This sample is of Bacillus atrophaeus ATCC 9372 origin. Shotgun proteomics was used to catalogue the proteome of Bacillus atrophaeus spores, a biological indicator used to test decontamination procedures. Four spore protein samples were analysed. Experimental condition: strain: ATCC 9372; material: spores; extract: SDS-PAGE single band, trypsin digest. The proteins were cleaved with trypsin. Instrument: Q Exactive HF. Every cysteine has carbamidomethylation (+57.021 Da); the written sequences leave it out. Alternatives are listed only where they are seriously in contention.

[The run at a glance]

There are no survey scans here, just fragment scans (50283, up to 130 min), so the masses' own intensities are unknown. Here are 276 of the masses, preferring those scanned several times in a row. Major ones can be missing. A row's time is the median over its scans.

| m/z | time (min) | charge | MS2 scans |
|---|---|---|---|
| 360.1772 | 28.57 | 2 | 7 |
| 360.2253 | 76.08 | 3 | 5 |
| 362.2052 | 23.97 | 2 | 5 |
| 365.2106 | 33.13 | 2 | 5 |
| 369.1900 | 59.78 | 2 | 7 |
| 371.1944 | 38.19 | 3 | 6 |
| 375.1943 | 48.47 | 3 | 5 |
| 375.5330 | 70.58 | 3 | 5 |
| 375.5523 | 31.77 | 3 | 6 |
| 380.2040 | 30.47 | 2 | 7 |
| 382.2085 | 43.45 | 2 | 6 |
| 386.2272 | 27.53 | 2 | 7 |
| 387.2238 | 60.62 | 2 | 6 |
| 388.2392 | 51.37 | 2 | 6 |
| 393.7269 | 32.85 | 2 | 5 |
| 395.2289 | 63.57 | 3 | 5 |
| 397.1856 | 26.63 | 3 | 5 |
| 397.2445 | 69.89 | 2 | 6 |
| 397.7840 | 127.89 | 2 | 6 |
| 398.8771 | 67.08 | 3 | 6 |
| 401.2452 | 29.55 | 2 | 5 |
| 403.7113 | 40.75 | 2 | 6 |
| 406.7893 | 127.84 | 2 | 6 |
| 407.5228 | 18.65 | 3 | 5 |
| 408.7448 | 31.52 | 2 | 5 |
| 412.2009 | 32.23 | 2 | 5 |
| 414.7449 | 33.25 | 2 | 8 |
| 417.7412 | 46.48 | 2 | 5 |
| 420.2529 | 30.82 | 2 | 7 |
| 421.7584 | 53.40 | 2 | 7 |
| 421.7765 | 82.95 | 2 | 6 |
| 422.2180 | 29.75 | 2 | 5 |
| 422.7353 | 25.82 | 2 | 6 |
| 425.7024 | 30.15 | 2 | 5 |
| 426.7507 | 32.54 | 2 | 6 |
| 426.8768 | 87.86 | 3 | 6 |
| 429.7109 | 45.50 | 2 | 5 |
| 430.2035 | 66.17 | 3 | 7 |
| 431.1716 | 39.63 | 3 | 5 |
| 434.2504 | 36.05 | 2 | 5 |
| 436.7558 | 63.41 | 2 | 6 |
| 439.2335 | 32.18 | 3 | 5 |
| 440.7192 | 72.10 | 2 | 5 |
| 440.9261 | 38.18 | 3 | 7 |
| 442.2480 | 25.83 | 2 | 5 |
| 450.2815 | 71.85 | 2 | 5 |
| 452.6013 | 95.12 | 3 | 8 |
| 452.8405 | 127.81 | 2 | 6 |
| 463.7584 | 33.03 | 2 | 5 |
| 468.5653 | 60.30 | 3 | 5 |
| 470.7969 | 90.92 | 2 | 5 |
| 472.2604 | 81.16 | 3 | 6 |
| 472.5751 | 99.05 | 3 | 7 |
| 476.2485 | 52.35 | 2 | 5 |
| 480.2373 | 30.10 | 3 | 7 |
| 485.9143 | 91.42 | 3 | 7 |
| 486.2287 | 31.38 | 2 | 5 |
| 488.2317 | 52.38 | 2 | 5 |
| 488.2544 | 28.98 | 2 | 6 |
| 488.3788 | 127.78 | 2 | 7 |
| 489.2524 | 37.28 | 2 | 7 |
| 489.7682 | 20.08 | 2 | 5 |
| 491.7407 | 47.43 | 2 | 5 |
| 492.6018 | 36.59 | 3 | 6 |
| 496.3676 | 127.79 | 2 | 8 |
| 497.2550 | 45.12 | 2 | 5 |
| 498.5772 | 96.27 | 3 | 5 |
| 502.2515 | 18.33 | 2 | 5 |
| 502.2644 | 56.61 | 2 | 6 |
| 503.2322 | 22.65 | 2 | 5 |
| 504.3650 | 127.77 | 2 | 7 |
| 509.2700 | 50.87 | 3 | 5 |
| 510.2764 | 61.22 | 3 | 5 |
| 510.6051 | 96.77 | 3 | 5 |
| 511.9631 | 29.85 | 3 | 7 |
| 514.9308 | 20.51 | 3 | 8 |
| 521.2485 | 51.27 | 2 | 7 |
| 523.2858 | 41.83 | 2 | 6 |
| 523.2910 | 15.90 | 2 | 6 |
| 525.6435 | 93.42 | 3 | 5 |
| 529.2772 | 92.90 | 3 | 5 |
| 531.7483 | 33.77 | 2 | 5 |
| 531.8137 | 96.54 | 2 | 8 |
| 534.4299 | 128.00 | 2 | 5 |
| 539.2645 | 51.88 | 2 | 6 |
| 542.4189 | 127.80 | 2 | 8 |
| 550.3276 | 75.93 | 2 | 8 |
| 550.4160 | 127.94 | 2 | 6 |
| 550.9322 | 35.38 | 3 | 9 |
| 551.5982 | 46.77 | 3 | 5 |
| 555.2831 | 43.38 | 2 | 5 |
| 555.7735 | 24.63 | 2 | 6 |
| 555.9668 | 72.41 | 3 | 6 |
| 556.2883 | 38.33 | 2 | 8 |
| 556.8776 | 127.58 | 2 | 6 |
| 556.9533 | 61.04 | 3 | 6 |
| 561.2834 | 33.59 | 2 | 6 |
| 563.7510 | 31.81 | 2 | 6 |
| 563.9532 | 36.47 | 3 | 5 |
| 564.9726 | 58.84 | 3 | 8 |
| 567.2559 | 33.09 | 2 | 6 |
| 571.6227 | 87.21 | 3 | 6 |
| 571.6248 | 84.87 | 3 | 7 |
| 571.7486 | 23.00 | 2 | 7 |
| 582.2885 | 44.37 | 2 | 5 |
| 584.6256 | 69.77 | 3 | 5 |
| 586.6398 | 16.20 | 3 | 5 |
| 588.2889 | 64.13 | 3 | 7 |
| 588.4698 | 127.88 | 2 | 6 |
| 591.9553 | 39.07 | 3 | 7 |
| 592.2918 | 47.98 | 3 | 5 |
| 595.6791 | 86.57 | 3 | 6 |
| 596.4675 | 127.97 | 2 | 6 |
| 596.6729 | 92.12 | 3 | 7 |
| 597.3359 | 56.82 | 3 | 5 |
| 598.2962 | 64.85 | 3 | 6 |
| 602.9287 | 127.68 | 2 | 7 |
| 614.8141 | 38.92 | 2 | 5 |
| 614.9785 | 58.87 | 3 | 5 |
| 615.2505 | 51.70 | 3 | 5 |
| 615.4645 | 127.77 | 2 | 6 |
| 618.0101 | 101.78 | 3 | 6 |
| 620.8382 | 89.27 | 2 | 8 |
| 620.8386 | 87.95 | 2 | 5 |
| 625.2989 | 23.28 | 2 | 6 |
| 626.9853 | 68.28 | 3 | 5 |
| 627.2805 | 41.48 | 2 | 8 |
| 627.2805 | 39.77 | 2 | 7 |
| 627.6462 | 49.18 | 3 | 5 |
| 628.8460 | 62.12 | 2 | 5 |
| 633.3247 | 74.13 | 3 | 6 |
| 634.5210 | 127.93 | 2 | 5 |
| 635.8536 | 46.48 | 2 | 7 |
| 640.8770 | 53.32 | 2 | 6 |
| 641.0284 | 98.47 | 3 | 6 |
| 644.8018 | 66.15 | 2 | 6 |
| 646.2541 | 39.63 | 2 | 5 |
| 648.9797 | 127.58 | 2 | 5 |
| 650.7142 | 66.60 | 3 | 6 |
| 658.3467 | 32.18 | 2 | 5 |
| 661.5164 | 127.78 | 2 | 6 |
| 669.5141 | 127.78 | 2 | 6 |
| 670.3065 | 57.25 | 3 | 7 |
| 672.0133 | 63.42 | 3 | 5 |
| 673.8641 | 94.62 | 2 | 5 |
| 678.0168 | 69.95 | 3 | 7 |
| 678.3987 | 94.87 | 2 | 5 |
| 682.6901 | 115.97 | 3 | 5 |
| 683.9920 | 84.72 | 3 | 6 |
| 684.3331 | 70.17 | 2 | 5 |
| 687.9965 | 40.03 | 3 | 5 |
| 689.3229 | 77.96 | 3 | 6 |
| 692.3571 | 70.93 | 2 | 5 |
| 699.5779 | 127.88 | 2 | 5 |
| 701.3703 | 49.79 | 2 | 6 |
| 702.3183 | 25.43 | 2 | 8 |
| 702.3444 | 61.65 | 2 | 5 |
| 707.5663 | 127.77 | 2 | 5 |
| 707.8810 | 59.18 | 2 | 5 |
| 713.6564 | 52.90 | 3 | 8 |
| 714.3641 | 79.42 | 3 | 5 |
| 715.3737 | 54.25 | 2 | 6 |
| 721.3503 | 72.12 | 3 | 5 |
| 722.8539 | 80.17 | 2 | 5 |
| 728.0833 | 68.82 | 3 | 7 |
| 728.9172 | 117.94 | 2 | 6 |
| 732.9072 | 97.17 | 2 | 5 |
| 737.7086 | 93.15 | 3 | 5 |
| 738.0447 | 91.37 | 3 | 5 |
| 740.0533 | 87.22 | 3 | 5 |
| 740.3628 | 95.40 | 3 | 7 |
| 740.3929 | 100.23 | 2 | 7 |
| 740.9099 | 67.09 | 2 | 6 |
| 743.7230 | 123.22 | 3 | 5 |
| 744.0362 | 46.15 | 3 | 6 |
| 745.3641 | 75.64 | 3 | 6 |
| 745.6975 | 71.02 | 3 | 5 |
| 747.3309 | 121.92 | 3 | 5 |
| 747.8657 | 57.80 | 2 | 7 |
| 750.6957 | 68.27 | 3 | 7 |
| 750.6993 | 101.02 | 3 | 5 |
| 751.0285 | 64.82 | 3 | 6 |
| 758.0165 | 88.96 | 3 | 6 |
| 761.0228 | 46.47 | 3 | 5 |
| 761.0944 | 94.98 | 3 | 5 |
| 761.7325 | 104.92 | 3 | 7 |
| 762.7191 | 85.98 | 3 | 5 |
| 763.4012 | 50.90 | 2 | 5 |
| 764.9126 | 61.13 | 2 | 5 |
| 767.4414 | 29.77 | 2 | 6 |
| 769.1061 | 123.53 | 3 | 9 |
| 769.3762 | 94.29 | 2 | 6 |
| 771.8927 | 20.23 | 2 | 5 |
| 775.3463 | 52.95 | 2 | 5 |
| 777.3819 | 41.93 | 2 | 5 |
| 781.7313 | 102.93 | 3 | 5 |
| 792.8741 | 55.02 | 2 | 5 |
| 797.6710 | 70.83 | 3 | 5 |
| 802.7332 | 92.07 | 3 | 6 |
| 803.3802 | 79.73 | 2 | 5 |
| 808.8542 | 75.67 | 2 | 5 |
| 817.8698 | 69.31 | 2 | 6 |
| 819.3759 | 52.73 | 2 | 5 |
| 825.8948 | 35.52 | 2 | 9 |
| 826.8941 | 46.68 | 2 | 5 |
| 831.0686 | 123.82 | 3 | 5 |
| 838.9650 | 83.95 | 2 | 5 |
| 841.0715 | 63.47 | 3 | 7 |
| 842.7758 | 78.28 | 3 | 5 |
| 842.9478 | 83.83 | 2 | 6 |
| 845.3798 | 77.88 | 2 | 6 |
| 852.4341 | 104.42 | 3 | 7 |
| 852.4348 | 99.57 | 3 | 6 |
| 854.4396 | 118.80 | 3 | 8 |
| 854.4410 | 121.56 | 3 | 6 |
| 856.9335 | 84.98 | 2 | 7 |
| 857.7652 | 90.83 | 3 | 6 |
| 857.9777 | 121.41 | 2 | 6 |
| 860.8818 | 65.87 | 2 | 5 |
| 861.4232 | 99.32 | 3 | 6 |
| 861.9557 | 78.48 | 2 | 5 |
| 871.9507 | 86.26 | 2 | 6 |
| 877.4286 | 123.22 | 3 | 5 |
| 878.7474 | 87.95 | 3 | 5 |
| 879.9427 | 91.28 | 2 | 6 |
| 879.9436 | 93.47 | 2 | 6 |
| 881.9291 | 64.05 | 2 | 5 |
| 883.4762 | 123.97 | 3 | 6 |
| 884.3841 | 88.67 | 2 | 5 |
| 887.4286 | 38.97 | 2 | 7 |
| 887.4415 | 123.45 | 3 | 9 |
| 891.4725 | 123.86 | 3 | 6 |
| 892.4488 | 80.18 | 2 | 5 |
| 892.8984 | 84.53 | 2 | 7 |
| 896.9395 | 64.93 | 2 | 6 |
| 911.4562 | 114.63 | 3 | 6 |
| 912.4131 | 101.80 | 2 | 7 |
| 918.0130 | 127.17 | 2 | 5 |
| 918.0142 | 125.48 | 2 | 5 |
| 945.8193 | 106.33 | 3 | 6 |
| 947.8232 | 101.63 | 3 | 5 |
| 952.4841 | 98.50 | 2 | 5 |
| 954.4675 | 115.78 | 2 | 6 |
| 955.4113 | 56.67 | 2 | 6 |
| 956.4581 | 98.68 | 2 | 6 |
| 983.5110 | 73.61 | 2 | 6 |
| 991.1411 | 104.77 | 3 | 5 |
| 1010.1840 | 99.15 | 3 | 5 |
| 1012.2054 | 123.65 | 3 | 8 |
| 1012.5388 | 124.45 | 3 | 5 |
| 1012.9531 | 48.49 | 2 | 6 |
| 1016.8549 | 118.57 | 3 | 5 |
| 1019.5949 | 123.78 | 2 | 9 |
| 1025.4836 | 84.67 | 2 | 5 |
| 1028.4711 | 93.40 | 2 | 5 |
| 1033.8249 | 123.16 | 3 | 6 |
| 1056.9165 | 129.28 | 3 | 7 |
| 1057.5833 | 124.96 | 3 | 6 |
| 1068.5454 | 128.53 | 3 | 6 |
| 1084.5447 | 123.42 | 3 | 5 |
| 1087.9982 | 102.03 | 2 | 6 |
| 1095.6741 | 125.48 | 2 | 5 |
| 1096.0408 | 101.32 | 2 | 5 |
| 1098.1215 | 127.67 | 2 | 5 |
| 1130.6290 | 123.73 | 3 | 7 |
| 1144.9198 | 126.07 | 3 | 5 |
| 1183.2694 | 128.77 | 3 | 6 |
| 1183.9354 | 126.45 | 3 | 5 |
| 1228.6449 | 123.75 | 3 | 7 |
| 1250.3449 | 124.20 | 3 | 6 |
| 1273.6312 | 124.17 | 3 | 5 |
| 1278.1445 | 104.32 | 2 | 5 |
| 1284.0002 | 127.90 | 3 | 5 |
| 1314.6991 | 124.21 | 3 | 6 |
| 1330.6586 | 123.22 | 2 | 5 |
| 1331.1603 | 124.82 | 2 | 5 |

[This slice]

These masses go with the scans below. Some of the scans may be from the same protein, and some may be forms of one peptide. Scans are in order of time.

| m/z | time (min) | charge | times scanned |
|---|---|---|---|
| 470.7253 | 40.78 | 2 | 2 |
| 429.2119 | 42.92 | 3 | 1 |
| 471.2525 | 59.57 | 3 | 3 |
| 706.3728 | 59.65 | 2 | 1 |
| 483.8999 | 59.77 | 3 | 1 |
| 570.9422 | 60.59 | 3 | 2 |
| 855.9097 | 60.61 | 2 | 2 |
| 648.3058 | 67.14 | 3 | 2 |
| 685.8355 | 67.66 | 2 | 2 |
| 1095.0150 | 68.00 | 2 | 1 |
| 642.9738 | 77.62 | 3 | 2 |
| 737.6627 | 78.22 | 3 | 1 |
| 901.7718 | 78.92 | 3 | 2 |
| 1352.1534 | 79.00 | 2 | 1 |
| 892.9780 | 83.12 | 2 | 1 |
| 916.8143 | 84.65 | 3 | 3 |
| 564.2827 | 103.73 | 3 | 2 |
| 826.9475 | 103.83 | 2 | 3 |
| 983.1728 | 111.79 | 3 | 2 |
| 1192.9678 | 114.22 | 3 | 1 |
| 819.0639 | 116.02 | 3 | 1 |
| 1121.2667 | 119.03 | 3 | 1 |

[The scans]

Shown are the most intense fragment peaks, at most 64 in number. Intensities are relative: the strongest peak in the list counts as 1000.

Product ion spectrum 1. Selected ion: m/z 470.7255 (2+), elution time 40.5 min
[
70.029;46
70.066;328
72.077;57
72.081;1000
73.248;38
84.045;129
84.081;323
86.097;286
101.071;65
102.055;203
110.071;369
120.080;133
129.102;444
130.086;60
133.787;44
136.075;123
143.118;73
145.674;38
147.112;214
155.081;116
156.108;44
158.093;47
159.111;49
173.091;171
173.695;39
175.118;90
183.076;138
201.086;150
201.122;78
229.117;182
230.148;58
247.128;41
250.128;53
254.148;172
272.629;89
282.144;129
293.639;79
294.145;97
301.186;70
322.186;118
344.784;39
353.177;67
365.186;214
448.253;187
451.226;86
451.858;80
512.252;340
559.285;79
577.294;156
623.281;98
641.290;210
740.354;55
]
Candidate sequences: {"EAVEFAM(+15.99)K": "very high"}
Matched peaks: 72.081: imm(V); 129.102: y1-H2O; 512.252: y4; 84.081: imm(K-NH3); 147.112: y1; 365.186: y3; 641.290: y5; 102.055: a1; 448.253: y4-CH4SO; 229.117: internal VE; 173.091: a2; 577.294: y5-CH4SO; 201.086: b2; 183.076: b2-H2O; 120.080: imm(F); 84.045: imm(E-H2O); 282.144: b3-H2O; 623.281: y5-H2O; 294.145: y2; 201.122: internal VE-CO; 301.186: y3-CH4SO; 130.086: y1-NH3; 230.148: y2-CH4SO; 740.354: y6

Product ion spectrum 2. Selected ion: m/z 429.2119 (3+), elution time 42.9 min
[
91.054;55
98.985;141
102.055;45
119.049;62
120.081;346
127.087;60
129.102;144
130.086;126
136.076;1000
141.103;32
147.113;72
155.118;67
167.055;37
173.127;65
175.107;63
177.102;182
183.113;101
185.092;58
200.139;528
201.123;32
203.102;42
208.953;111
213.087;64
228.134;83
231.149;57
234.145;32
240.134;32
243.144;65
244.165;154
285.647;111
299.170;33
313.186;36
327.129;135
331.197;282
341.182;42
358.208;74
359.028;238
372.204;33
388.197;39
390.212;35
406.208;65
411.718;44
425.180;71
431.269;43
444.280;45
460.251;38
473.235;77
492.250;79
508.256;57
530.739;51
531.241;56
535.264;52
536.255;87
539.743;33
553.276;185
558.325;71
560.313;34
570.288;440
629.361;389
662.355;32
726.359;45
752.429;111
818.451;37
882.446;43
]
Candidate sequences: {"KNYFYPDNPK": "very high"}
Matched peaks: 136.076: imm(Y); 570.288: y5; 120.081: imm(F); 553.276: b4; 244.165: y2; 129.102: y1-H2O; 327.129: internal PDN; 130.086: y1-NH3; 285.647: y5++; 536.255: b4-NH3; 473.235: y4; 358.208: y3; 147.113: y1; 425.180: internal NYF; 243.144: b2; 406.208: b3; 213.087: internal PD; 185.092: internal PD-CO; 535.264: b4-H2O; 341.182: y3-NH3; 388.197: b3-H2O
Probably mixed in: NIANLPSK (2+, m/z 428.75): 228.134: b2; 234.145: y2; 299.170: b3; 331.197: y3; 444.280: y4; 558.325: y5; 629.361: y6

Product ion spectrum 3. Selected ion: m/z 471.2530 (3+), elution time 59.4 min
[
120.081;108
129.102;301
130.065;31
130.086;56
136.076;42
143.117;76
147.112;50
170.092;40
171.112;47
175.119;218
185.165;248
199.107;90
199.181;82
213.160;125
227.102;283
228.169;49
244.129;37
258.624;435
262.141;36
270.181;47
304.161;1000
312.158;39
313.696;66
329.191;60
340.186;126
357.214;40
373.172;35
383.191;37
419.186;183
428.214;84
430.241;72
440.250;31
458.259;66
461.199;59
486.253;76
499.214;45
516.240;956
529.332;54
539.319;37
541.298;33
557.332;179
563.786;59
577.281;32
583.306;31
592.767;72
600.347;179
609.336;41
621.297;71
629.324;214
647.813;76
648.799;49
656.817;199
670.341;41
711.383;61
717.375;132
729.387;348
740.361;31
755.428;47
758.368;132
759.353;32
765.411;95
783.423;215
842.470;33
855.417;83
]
Candidate sequences: {"VKESIPELPDER": "very high"}
Matched peaks: 304.161: y2; 516.240: y4; 258.624: y4++; 227.102: internal PE; 175.119: y1; 783.423: b7; 629.324: y5; 419.186: y3; 557.332: b5; 758.368: y6; 340.186: b3-NH3; 765.411: b7-H2O; 199.107: internal PE-CO; 428.214: y7++; 855.417: y7; 458.259: internal KESI; 529.332: a5; 228.169: b2; 755.428: a7; 499.214: y4-NH3; 357.214: b3; 539.319: b5-H2O; 740.361: y6-H2O; 440.250: b8-NH3++

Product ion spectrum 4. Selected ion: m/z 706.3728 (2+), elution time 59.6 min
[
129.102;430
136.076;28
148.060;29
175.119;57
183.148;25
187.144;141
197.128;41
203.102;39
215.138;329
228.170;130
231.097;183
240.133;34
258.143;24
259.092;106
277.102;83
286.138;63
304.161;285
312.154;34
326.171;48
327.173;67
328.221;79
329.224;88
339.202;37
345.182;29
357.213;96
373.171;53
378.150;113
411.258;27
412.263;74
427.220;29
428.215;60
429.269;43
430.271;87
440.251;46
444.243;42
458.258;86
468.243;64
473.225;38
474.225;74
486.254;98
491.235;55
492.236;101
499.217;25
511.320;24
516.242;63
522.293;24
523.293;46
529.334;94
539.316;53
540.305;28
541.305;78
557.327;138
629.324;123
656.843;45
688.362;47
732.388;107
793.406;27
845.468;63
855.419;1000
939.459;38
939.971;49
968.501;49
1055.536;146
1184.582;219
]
Same neutral mass as scan 3, in a different charge state and at about the same time. Shared peaks include that scan's b3, b5, y1, y2, y4, y5, y7 and y7++.
Candidate sequences: {"VKESIPELPDER": "very high"}
Matched peaks: 855.419: y7; 304.161: y2; 1184.582: y10; 1055.536: y9; 557.327: b5; 228.170: b2; 629.324: y5; 357.213: b3; 529.334: a5; 458.258: internal KESI; 516.242: y4; 428.215: y7++; 175.119: y1; 539.316: b5-H2O; 968.501: y8; 326.171: internal LPD; 440.251: b8-NH3++; 656.843: y11++; 444.243: b4; 339.202: b3-H2O; 240.133: internal KE-H2O; 427.220: b4-NH3; 540.305: b5-NH3; 499.217: y4-NH3; 258.143: internal KE

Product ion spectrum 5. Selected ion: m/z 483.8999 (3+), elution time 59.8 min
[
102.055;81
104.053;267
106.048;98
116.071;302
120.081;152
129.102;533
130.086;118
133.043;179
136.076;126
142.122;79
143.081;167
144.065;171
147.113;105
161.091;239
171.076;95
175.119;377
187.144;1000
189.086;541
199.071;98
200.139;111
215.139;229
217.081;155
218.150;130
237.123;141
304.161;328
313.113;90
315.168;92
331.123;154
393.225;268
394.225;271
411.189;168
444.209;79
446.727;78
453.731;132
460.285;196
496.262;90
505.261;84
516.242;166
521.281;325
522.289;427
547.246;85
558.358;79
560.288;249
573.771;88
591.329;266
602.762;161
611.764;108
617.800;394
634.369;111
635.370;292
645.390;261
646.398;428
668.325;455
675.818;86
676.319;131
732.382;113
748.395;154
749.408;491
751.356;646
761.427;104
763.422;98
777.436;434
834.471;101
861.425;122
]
Candidate sequences: {"VKESIPELPDER + a calcium ion in place of two protons (+37.947 Da) (site open)": "low"}
Matched peaks: 175.119: y1; 304.161: y2; 411.189: b7++; 516.242: y4; 602.762: y10-H2O++; 676.319: y11++ isotope; 611.764: y10++; 315.168: y5++; 573.771: b10++; 675.818: y11++; 547.246: y9++; 102.055: imm(E)

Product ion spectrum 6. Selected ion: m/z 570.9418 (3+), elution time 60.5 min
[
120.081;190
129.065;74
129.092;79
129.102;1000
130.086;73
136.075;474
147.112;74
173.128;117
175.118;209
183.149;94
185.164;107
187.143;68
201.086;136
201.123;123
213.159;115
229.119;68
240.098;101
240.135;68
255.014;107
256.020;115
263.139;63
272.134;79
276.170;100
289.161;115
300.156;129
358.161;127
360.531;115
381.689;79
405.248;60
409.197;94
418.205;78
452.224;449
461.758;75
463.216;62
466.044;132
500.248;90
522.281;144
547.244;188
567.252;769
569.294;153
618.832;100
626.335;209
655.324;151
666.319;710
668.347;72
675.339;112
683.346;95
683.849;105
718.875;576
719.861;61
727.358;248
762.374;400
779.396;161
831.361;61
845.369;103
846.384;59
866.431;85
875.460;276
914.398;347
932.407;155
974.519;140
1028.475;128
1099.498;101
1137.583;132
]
Candidate sequences: {"LTHTGDGYSLVDYNR": "very high"}
Matched peaks: 567.252: y4; 666.319: y5; 136.075: imm(Y); 452.224: y3; 762.374: y6-NH3; 914.398: b9-H2O; 175.118: y1; 779.396: y6; 932.407: b9; 289.161: y2; 845.369: b8; 866.431: y7; 272.134: y2-NH3; 381.689: y6-NH3++; 187.143: a2
Probably mixed in: FKAEVYVLSKEEGGR (3+, m/z 571.30): 276.170: b2; 418.205: y4; 547.244: y5; 675.339: y6; 875.460: y8; 974.519: y9; 1137.583: y10

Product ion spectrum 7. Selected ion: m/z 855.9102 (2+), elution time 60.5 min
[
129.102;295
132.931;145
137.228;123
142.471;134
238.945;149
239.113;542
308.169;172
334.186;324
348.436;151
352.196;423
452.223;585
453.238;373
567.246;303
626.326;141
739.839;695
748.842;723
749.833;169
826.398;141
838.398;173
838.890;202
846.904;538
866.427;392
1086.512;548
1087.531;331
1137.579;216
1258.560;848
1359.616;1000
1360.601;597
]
Same neutral mass as scan 6, in a different charge state and at about the same time. Recurring here: scan 6's y3, y4 and y7.
Candidate sequences: {"LTHTGDGYSLVDYNR": "very high"}
Matched peaks: 1359.616: y12; 1258.560: y11; 748.842: y13++; 739.839: y13-H2O++; 452.223: y3; 1086.512: y9; 239.113: internal TH; 846.904: p-H2O++; 352.196: b3; 866.427: y7; 453.238: b4; 334.186: b3-H2O; 567.246: y4

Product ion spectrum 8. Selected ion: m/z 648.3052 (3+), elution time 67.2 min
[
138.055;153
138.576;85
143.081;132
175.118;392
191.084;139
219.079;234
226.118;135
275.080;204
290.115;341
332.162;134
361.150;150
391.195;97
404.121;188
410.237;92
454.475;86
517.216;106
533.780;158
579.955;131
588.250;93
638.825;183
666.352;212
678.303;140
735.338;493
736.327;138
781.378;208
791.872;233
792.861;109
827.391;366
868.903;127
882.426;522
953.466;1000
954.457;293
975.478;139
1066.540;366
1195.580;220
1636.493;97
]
Candidate sequences: {"AAM(+15.99)ALNCEIATDTKFDR": "very high"}
Matched peaks: 953.466: y8; 882.426: y7; 735.338: y12++; 175.118: y1; 827.391: b15++; 1066.540: y9; 290.115: b3; 219.079: internal AM(+15.99); 791.872: y13++; 1195.580: y10; 666.352: y5; 781.378: y6; 275.080: internal NC; 404.121: internal NCE; 533.780: y9++; 361.150: b4; 678.303: y11++; 191.084: internal AM(+15.99)-CO; 226.118: b3-CH4SO; 332.162: internal M(+15.99)AL; 143.081: b2; 391.195: y6++; 410.237: b5-CH4SO

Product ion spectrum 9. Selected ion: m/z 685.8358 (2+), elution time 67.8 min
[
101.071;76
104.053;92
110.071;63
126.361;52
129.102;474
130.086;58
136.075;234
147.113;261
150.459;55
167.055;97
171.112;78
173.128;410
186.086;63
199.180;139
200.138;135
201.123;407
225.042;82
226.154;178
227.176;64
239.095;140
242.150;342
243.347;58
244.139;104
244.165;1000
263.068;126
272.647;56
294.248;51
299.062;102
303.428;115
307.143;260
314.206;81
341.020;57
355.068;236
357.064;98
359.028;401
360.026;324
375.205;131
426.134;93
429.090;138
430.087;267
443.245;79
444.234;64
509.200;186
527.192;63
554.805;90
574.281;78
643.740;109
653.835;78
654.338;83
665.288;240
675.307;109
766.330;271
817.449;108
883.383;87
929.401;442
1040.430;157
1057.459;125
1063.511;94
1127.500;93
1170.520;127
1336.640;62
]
Candidate sequences: {"SIIQYTGVSDCK": "very high"}
Matched peaks: 129.102: y1-H2O; 929.401: y8; 173.128: a2; 201.123: b2; 766.330: y7; 147.113: y1; 307.143: y2; 665.288: y6; 136.075: imm(Y); 509.200: y4; 1040.430: y9-NH3; 1057.459: y9; 314.206: b3; 101.071: imm(Q); 130.086: y1-NH3

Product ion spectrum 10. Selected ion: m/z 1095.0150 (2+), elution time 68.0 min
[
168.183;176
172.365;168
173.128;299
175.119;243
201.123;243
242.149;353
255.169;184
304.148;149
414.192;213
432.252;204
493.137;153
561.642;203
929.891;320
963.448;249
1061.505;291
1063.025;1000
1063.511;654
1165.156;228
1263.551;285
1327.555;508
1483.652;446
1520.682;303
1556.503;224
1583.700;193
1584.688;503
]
Against scan 9, the neutral mass is about 818.36 Da heavier. Recurring here: scan 9's b2. Moved by the same mass: scan 9's y4 to 1327.555 (y11 here), y6 to 1483.652 (y13 here), y7 to 1584.688 (y14 here).
Candidate sequences: {"SIIQYTGVSDCKM(+15.99)EEGSLR": "high"}
Matched peaks: 1327.555: y11; 1584.688: y14; 1483.652: y13; 929.891: y16-NH3++; 173.128: a2; 1061.505: y9-CH4SO; 1263.551: y11-CH4SO; 175.119: y1; 201.123: b2; 432.252: y4

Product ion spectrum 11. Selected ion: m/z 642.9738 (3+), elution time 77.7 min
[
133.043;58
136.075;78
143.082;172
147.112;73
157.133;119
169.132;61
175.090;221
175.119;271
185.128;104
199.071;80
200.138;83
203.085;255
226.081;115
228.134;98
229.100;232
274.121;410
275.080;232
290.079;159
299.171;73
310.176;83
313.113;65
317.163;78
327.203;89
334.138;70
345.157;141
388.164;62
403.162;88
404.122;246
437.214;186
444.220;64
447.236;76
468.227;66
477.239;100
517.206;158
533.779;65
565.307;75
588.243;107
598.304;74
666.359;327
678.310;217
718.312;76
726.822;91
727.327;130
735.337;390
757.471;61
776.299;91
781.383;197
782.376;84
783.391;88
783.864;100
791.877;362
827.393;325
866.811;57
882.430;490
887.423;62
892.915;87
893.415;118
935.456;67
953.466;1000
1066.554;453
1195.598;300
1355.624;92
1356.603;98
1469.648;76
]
Relative to scan 8, this peptide measures about 15.99 Da lighter. Recurring here: scan 8's y7, y8, y9, y9++, y10, y11++, y12++ and y13++. Shifted by that mass: that scan's b3 to 274.121, b4 to 345.157.
Candidate sequences: {"AAMALNCEIATDTKFDR": "very high"}
Matched peaks: 953.466: y8; 882.430: y7; 1066.554: y9; 274.121: b3; 735.337: y12++; 791.877: y13++; 666.359: y5; 827.393: y14++; 1195.598: y10; 175.119: y1; 203.085: internal AM; 404.122: internal NCE; 275.080: internal NC; 175.090: internal AM-CO; 678.310: y11++; 781.383: y6; 437.214: y3; 143.082: b2; 290.079: internal CE; 517.206: internal LNCE; 345.157: b4; 727.327: y12-NH3++ isotope; 157.133: internal AL-CO; 893.415: y15++ isotope; 185.128: internal AL; 477.239: y8++; 228.134: internal LN; 1355.624: y11; 726.822: y12-NH3++; 403.162: internal CEI; 892.915: y15++; 200.138: internal LN-CO; 317.163: a4; 1469.648: y12; 565.307: y4; 598.304: y10++; 299.171: internal ALN; 935.456: y8-H2O; 468.227: y8-H2O++; 533.779: y9++; 388.164: internal LNC; 133.043: imm(C(cam))

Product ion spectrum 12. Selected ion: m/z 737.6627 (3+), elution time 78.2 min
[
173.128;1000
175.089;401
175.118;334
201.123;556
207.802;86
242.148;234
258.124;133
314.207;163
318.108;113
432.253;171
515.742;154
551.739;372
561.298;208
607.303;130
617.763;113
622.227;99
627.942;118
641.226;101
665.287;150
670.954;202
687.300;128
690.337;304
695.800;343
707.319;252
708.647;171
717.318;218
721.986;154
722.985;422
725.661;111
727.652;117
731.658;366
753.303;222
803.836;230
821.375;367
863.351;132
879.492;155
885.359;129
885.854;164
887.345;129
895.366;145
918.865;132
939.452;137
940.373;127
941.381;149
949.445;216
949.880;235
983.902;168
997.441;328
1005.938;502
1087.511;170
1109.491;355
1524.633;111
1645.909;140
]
Relative to scan 10, the neutral mass is about 21.95 Da heavier. Recurring here: scan 10's b2, y1 and y4.
Candidate sequences: {"SIIQYTGVSDCKMEEGSLR plus a calcium ion in place of two protons (+37.947 Da), site not determined": "high"}
Matched peaks: 173.128: a2; 201.123: b2; 1005.938: y17++; 821.375: y7; 731.658: p-H2O+++; 1109.491: y9; 695.800: b12++; 175.118: y1; 690.337: y6; 242.148: internal IQ; 803.836: y14++; 753.303: y13++; 561.298: y5; 670.954: y17+++; 432.253: y4; 708.647: y18+++; 885.854: y15++ isotope; 314.207: b3; 918.865: b16++; 885.359: y15++; 687.300: b12-NH3++; 940.373: y16-H2O++

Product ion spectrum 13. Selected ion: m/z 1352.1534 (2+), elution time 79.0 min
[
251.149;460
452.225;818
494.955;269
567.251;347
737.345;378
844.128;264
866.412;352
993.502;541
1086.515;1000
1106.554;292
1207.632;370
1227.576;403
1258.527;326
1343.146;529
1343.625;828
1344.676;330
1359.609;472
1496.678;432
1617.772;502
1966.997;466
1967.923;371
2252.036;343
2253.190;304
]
Compared with scan 7, this peptide measures about 992.49 Da heavier. Recurring here: that scan's y3, y4, y9 and y12. Shifted by that mass: that scan's b3 to 1344.676 (b12 here).
Candidate sequences: {"LHLEEDAGKLTHTGDGYSLVDYNR": "high"}
Matched peaks: 1086.515: y9; 1343.625: p-NH3++; 452.225: y3; 993.502: b9; 1343.146: p-H2O++; 1617.772: b15; 1359.609: y12; 1966.997: y18; 251.149: b2; 1496.678: y13; 737.345: b6; 1207.632: b11; 567.251: y4; 1344.676: b12

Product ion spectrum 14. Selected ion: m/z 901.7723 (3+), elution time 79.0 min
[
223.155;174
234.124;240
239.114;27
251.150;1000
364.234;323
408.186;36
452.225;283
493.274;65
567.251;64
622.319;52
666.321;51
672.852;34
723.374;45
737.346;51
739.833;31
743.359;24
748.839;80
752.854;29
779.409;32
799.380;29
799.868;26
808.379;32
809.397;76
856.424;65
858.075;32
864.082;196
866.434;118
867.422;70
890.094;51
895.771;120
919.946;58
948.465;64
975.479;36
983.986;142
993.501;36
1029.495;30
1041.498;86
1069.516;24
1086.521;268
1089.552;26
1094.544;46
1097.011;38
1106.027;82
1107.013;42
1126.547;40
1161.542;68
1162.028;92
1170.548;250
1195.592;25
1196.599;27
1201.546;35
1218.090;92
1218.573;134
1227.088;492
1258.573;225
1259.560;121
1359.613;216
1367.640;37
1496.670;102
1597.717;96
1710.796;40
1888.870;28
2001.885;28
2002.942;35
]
The same neutral mass as scan 13, in a different charge state and at about the same time. The peaks in common include that scan's b2, b6, b9, y3, y4, y9, y12 and y13.
Candidate sequences: {"LHLEEDAGKLTHTGDGYSLVDYNR": "very high"}
Matched peaks: 251.150: b2; 1227.088: y22++; 364.234: b3; 452.225: y3; 1086.521: y9; 1170.548: y21++; 1258.573: y11; 1359.613: y12; 864.082: y23+++; 223.155: a2; 983.986: y18++; 1218.573: y22-NH3++; 895.771: p-H2O+++; 866.434: y7; 1496.670: y13; 1597.717: y14; 1218.090: y22-H2O++; 1162.028: y21-NH3++; 1041.498: y19++; 1106.027: y20++; 748.839: y13++; 809.397: b15++; 1161.542: y21-H2O++; 493.274: b4; 567.251: y4; 948.465: y17++; 919.946: y16++; 622.319: b5; 666.321: y5; 737.346: b6; 723.374: b13++; 1126.547: b21++; 1710.796: y15; 1097.011: y20-H2O++; 993.501: b9; 975.479: b9-H2O; 1201.546: y10; 672.852: b12++; 779.409: y6; 808.379: b7; 739.833: y13-H2O++; 1029.495: y8; 239.114: internal TH; 1089.552: b10-NH3; 743.359: b14-NH3++

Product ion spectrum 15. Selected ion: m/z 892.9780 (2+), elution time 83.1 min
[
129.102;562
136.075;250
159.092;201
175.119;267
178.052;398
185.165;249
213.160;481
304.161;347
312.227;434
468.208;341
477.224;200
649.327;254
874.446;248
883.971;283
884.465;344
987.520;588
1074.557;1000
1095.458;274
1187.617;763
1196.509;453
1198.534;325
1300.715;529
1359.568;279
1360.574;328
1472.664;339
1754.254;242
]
Candidate sequences: {"QEQVLLSGGVIQQETR": "high"}
Matched peaks: 1074.557: y10; 1187.617: y11; 987.520: y9; 1300.715: y12; 213.160: internal VL; 884.465: p-NH3++; 468.208: b4-NH3; 883.971: p-H2O++; 175.119: y1; 185.165: internal VL-CO

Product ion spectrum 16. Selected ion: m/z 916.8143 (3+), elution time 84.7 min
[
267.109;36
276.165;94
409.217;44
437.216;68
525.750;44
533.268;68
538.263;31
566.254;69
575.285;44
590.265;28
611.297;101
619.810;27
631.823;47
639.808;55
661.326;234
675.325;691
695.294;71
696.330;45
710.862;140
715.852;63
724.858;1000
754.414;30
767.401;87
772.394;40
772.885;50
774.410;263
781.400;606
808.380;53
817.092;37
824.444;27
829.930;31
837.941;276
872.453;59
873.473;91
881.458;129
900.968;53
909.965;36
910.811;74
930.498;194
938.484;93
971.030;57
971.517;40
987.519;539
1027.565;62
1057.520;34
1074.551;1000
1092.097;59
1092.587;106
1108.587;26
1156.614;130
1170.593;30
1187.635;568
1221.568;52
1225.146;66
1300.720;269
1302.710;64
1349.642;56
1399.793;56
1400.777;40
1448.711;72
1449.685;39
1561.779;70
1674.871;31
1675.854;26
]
Relative to scan 15, the neutral mass is about 963.48 Da heavier. Recurring here: that scan's y9, y10, y11 and y12.
Candidate sequences: {"GLEHEEIRQEQVLLSGGVIQQETR": "very high"}
Matched peaks: 1074.551: y10; 724.858: b12++; 675.325: b11++; 781.400: b13++; 1187.635: y11; 987.519: y9; 837.941: b14++; 1300.720: y12; 774.410: y6; 661.326: y5; 930.498: y8; 1156.614: y20++; 881.458: b15++; 611.297: b10++; 276.165: y2; 938.484: b17++; 873.473: y7; 910.811: p-H2O+++; 1448.711: b12; 695.294: b6; 1561.779: b13; 566.254: b5; 533.268: y4; 437.216: b4; 1225.146: y21++; 715.852: b12-H2O++; 1027.565: y18++; 872.453: b15-H2O++; 1092.097: y19++; 971.030: y17++; 1349.642: b11; 1399.793: y13; 900.968: b16-H2O++; 808.380: b7; 772.885: b13-NH3++; 409.217: a4; 772.394: b13-H2O++; 817.092: y21+++; 267.109: internal EH; 909.965: b16++; 1057.520: y10-NH3; 1674.871: b14; 538.263: b9-NH3++; 1108.587: b20++

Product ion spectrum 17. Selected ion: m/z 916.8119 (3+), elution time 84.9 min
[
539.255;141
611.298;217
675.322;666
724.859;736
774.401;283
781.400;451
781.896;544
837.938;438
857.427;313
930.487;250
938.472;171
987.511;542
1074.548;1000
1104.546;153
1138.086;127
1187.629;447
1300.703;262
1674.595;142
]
Same precursor as scan 16 and at about the same time. The peaks in common include that scan's b14++, b17++, y6, y8, y9, y10, y11 and y12.
Candidate sequences: {"GLEHEEIRQEQVLLSGGVIQQETR": "high"}
Matched peaks: 1074.548: y10; 724.859: b12++; 675.322: b11++; 781.896: b13++ isotope; 987.511: y9; 781.400: b13++; 1187.629: y11; 837.938: b14++; 774.401: y6; 1300.703: y12; 930.487: y8; 611.298: b10++; 938.472: b17++

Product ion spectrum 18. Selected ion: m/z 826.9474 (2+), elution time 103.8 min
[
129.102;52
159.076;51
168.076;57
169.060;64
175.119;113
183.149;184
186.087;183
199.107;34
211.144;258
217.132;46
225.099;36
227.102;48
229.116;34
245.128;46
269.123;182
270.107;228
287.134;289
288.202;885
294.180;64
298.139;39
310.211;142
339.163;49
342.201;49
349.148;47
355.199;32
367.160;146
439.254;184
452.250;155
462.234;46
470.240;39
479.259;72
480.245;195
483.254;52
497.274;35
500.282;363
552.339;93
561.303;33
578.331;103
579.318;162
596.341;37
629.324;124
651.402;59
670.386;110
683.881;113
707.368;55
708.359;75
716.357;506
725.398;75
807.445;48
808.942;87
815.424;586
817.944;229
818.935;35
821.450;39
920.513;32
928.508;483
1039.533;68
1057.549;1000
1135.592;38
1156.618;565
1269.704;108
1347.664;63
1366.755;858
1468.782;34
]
Candidate sequences: {"QGTPLVEIVSEPDIR": "very high"}
Matched peaks: 1057.549: y9; 288.202: y2; 1366.755: y12; 815.424: y7; 1156.618: y10; 716.357: y6; 928.508: y8; 500.282: y4; 287.134: b3; 211.144: internal PL; 817.944: p-H2O++; 270.107: b3-NH3; 480.245: b5-NH3; 439.254: internal PLVE; 183.149: internal PL-CO; 186.087: b2; 269.123: b3-H2O; 579.318: b6-NH3; 367.160: b4-NH3; 310.211: internal PLV; 629.324: y5; 175.119: y1; 683.881: y12++; 1269.704: y11; 578.331: b6-H2O; 552.339: internal PLVEI; 725.398: y13-H2O++; 708.359: b7-NH3; 479.259: b5-H2O; 1039.533: y9-H2O; 169.060: b2-NH3; 651.402: internal PLVEIV; 168.076: b2-H2O; 707.368: b7-H2O; 483.254: y4-NH3; 159.076: internal GT; 342.201: internal LVE; 227.102: internal EP; 1135.592: b11-H2O; 596.341: b6; 497.274: b5; 229.116: internal VE; 199.107: internal TP; 920.513: b9-NH3

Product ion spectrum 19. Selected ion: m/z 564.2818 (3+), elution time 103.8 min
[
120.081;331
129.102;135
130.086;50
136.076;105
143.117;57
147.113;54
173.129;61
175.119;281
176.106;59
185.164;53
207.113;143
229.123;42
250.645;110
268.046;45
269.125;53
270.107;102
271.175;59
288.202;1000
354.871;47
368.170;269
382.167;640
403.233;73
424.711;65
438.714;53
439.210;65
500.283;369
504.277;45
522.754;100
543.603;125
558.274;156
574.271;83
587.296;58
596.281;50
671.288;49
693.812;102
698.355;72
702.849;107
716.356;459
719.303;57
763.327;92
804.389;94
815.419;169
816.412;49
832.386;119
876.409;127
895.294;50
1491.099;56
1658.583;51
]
Relative to scan 18, the neutral mass is about 37.94 Da heavier. Shared peaks include that scan's y1, y2, y4, y6 and y7. Moved by the same mass, divided by the ion's charge: scan 18's y12++ to 702.849.
Candidate sequences: {"QGTPLVEIVSEPDIR with a calcium ion in place of two protons (+37.947 Da); the site is not settled": "high"}
Matched peaks: 288.202: y2; 716.356: y6; 500.283: y4; 175.119: y1; 815.419: y7; 558.274: p-H2O+++; 876.409: b8; 250.645: y4++; 702.849: y12++; 270.107: b3-NH3; 763.327: b7; 403.233: y3; 698.355: y6-H2O; 271.175: y2-NH3; 269.125: b3-H2O

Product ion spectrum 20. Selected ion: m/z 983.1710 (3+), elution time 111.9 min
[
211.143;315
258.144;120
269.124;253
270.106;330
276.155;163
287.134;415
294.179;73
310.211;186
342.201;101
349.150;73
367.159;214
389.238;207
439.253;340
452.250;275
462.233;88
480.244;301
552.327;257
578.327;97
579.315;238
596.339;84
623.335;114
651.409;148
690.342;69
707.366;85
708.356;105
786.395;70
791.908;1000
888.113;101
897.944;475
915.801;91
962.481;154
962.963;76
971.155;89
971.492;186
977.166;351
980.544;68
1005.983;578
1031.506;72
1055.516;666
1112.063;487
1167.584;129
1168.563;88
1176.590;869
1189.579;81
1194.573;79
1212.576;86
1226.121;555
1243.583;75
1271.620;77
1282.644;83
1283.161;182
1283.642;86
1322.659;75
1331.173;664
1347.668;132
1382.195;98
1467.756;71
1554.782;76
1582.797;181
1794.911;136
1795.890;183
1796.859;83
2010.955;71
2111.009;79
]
Compared with scan 18, the neutral mass is about 1294.61 Da heavier. Shared peaks include that scan's b3 and b6. Shifted by that mass, divided by the ion's charge: scan 18's y2 to 1582.797 (y13 here), y4 to 1794.911 (y15 here), y6 to 2010.955 (y17 here), y12++ to 1331.173 (y23++ here).
Candidate sequences: {"QGTPLVEIVSEPDIRTPEEAYAYLEK": "very high"}
Matched peaks: 791.908: y13++; 1176.590: y20++; 1055.516: y18++; 1331.173: y23++; 1005.983: y17++; 1226.121: y21++; 1112.063: y19++; 897.944: y15++; 287.134: b3; 977.166: p-H2O+++; 439.253: internal PLVE; 270.106: b3-NH3; 211.143: internal PL; 480.244: b5-NH3; 269.124: b3-H2O; 579.315: b6-NH3; 367.159: b4-NH3; 389.238: y3; 310.211: internal PLV; 1582.797: y13; 276.155: y2; 962.481: y16++; 651.409: internal PLVEIV; 1794.911: y15; 1347.668: b13-H2O; 1167.584: y20-H2O++; 258.144: y2-H2O; 623.335: y5; 708.356: b7-NH3; 342.201: internal LVE; 578.327: b6-H2O; 1212.576: y10; 707.366: b7-H2O; 596.339: b6; 1282.644: y22++; 1189.579: b22-H2O++; 1194.573: y10-H2O; 1271.620: b23-NH3++; 1322.659: y23-NH3++; 2010.955: y17; 786.395: y6

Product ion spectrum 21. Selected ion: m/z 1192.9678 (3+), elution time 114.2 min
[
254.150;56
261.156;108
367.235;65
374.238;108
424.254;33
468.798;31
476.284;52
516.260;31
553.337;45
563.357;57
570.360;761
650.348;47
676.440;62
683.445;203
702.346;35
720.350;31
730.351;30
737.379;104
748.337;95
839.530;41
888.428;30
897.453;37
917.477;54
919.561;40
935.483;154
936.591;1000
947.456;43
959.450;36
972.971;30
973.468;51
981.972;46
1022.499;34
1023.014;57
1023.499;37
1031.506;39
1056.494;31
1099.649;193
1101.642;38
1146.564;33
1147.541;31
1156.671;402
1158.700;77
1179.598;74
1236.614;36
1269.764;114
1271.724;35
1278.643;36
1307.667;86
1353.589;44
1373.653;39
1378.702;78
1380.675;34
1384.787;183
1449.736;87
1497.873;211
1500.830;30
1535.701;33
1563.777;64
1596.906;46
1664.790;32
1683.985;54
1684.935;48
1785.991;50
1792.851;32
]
Candidate sequences: {"SKIFSSSPTPFGAAANTQTSVIDLGYPGVLPVLNK": "very high"}
Matched peaks: 936.591: y9; 570.360: y5; 1156.671: y11; 1497.873: y14; 683.445: y6; 1099.649: y10; 1384.787: y13; 935.483: b9; 1269.764: y12; 374.238: y3; 261.156: y2; 737.379: b7; 1449.736: b15; 1307.667: b13; 1378.702: b14; 1179.598: b11; 367.235: internal PGVL; 1563.777: b16; 563.357: internal PGVLPV; 254.150: internal PGV; 917.477: b9-H2O; 1683.985: y16; 476.284: b4; 650.348: b6; 981.972: b20-H2O++; 1596.906: y15; 553.337: y5-NH3; 947.456: b19++; 839.530: y8; 919.561: y9-NH3; 1031.506: b21-H2O++; 1236.614: b12; 424.254: internal PVLN; 1792.851: b18; 468.798: y9++; 720.350: b7-NH3; 888.428: b18-NH3++

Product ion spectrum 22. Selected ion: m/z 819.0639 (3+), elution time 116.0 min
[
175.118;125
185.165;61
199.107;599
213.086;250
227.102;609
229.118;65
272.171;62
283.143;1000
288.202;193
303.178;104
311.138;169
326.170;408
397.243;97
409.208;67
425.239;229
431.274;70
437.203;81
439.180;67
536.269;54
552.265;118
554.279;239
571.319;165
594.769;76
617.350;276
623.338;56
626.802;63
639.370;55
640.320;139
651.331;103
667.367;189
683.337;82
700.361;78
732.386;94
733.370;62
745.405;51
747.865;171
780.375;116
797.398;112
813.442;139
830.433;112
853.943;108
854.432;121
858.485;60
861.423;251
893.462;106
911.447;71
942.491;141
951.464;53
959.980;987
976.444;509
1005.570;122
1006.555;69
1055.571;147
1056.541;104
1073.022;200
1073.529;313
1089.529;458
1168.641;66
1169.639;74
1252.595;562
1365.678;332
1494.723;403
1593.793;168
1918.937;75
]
Candidate sequences: {"YFPEPDLVELYIDEDWKQR": "very high"}
Matched peaks: 283.143: a2; 959.980: y15++; 227.102: internal PE; 199.107: internal PE-CO; 1252.595: y9; 976.444: y7; 1089.529: y8; 326.170: internal PDL; 1494.723: y11; 1365.678: y10; 1073.529: y17++ isotope; 617.350: y4; 861.423: y6; 213.086: internal PD; 554.279: internal PDLVE; 425.239: internal PDLV; 1073.022: y17++; 667.367: internal PDLVEL; 747.865: y11++; 311.138: b2; 1593.793: y12; 175.118: y1; 552.265: internal PEPDL; 797.398: y12++; 853.943: y13++; 303.178: y2; 651.331: internal PEPDLV; 732.386: y5; 683.337: y10++; 1918.937: y15; 911.447: y14++; 431.274: y3; 439.180: internal PEPD; 229.118: internal DL; 626.802: y9++; 536.269: y8-H2O++; 951.464: y15-NH3++
Probably mixed in: WFDGKDDPNLVILEIEPADIR (3+, m/z 819.09): 288.202: y2; 571.319: y5; 700.361: y6; 813.442: y7; 942.491: y8; 1055.571: y9

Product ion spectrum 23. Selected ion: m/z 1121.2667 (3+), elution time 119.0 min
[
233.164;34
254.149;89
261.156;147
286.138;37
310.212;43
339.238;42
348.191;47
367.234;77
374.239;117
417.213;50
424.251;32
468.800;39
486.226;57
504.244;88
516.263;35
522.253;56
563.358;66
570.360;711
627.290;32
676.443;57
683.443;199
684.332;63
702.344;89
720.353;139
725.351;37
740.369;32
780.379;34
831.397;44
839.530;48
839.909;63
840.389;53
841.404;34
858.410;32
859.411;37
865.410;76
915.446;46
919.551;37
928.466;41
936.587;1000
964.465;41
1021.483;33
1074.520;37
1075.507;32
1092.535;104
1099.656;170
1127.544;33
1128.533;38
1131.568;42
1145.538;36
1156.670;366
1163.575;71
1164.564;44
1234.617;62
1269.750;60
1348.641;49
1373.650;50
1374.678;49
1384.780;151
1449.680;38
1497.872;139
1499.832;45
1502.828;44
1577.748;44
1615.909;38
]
Compared with scan 21, this peptide measures about 215.10 Da lighter. Recurring here: that scan's y8, y9, y9++, y10, y11, y12, y13 and y14. Moved by the same mass: scan 21's b14 to 1163.575 (b12 here), b15 to 1234.617 (b13 here), b18 to 1577.748 (b16 here).
Candidate sequences: {"IFSSSPTPFGAAANTQTSVIDLGYPGVLPVLNK": "very high"}
Matched peaks: 936.587: y9; 570.360: y5; 1156.670: y11; 683.443: y6; 1099.656: y10; 1384.780: y13; 261.156: b2; 720.353: b7; 1497.872: y14; 374.239: y3; 1092.535: b11; 254.149: internal PGV; 702.344: b7-H2O; 504.244: b5-H2O; 367.234: internal PGVL; 1163.575: b12; 563.358: internal PGVLPV; 1234.617: b13; 1269.750: y12; 522.253: b5; 417.213: b4-H2O; 1348.641: b14; 839.530: y8; 348.191: b3; 1577.748: b16; 310.212: internal VLP; 964.465: b9; 468.800: y9++; 1449.680: b15; 1074.520: b11-H2O; 286.138: internal SPT; 919.551: y9-NH3; 233.164: a2; 1021.483: b10; 424.251: internal PVLN

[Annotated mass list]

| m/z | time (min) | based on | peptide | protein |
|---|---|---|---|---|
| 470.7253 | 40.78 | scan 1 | EAVEFAM(+15.99)K | gatB |
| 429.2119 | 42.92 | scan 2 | KNYFYPDNPK | gatB |
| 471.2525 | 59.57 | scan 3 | VKESIPELPDER | gatB |
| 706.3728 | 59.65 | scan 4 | VKESIPELPDER | gatB |
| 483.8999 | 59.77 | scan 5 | VKESIPELPDER + a calcium ion in place of two protons (+37.947 Da) (site open) (only a guess) | gatB, if the peptide is right |
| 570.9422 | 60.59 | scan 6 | LTHTGDGYSLVDYNR | gatB |
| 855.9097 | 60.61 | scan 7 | LTHTGDGYSLVDYNR | gatB |
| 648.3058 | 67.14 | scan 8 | AAM(+15.99)ALNCEIATDTKFDR | gatB |
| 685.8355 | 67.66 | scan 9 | SIIQYTGVSDCK | gatB |
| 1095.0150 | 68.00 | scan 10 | SIIQYTGVSDCKM(+15.99)EEGSLR | gatB |
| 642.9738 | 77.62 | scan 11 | AAMALNCEIATDTKFDR | gatB |
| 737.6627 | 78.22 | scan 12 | SIIQYTGVSDCKMEEGSLR plus a calcium ion in place of two protons (+37.947 Da), site not determined | gatB |
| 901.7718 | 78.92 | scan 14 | LHLEEDAGKLTHTGDGYSLVDYNR | gatB |
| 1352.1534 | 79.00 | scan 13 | LHLEEDAGKLTHTGDGYSLVDYNR | gatB |
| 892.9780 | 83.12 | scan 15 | QEQVLLSGGVIQQETR | gatB |
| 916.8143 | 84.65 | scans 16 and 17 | GLEHEEIRQEQVLLSGGVIQQETR | gatB |
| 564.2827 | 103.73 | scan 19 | QGTPLVEIVSEPDIR and a calcium ion in place of two protons (+37.947 Da), position not fixed by the fragments | gatB |
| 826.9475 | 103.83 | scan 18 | QGTPLVEIVSEPDIR | gatB |
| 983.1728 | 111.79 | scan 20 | QGTPLVEIVSEPDIRTPEEAYAYLEK | gatB |
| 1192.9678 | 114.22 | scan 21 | SKIFSSSPTPFGAAANTQTSVIDLGYPGVLPVLNK | gatB |
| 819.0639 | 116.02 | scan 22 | YFPEPDLVELYIDEDWKQR | gatB |
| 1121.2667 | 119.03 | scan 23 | IFSSSPTPFGAAANTQTSVIDLGYPGVLPVLNK | gatB |

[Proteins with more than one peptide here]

- Scans 1, 2, 3, 4, 6, 7, 8, 9, 10, 11, 12, 13, 14, 15, 16, 17, 18, 19, 20, 21, 22 and 23: 15 peptides of Aspartyl/glutamyl-tRNA(Asn/Gln) amidotransferase subunit B (gatB, A0ABM5LTF7). These scans cover residues 19-88, 121-170, 173-191, 224-247 and 270-300 of its 476 residues. Scan 5 may belong here too.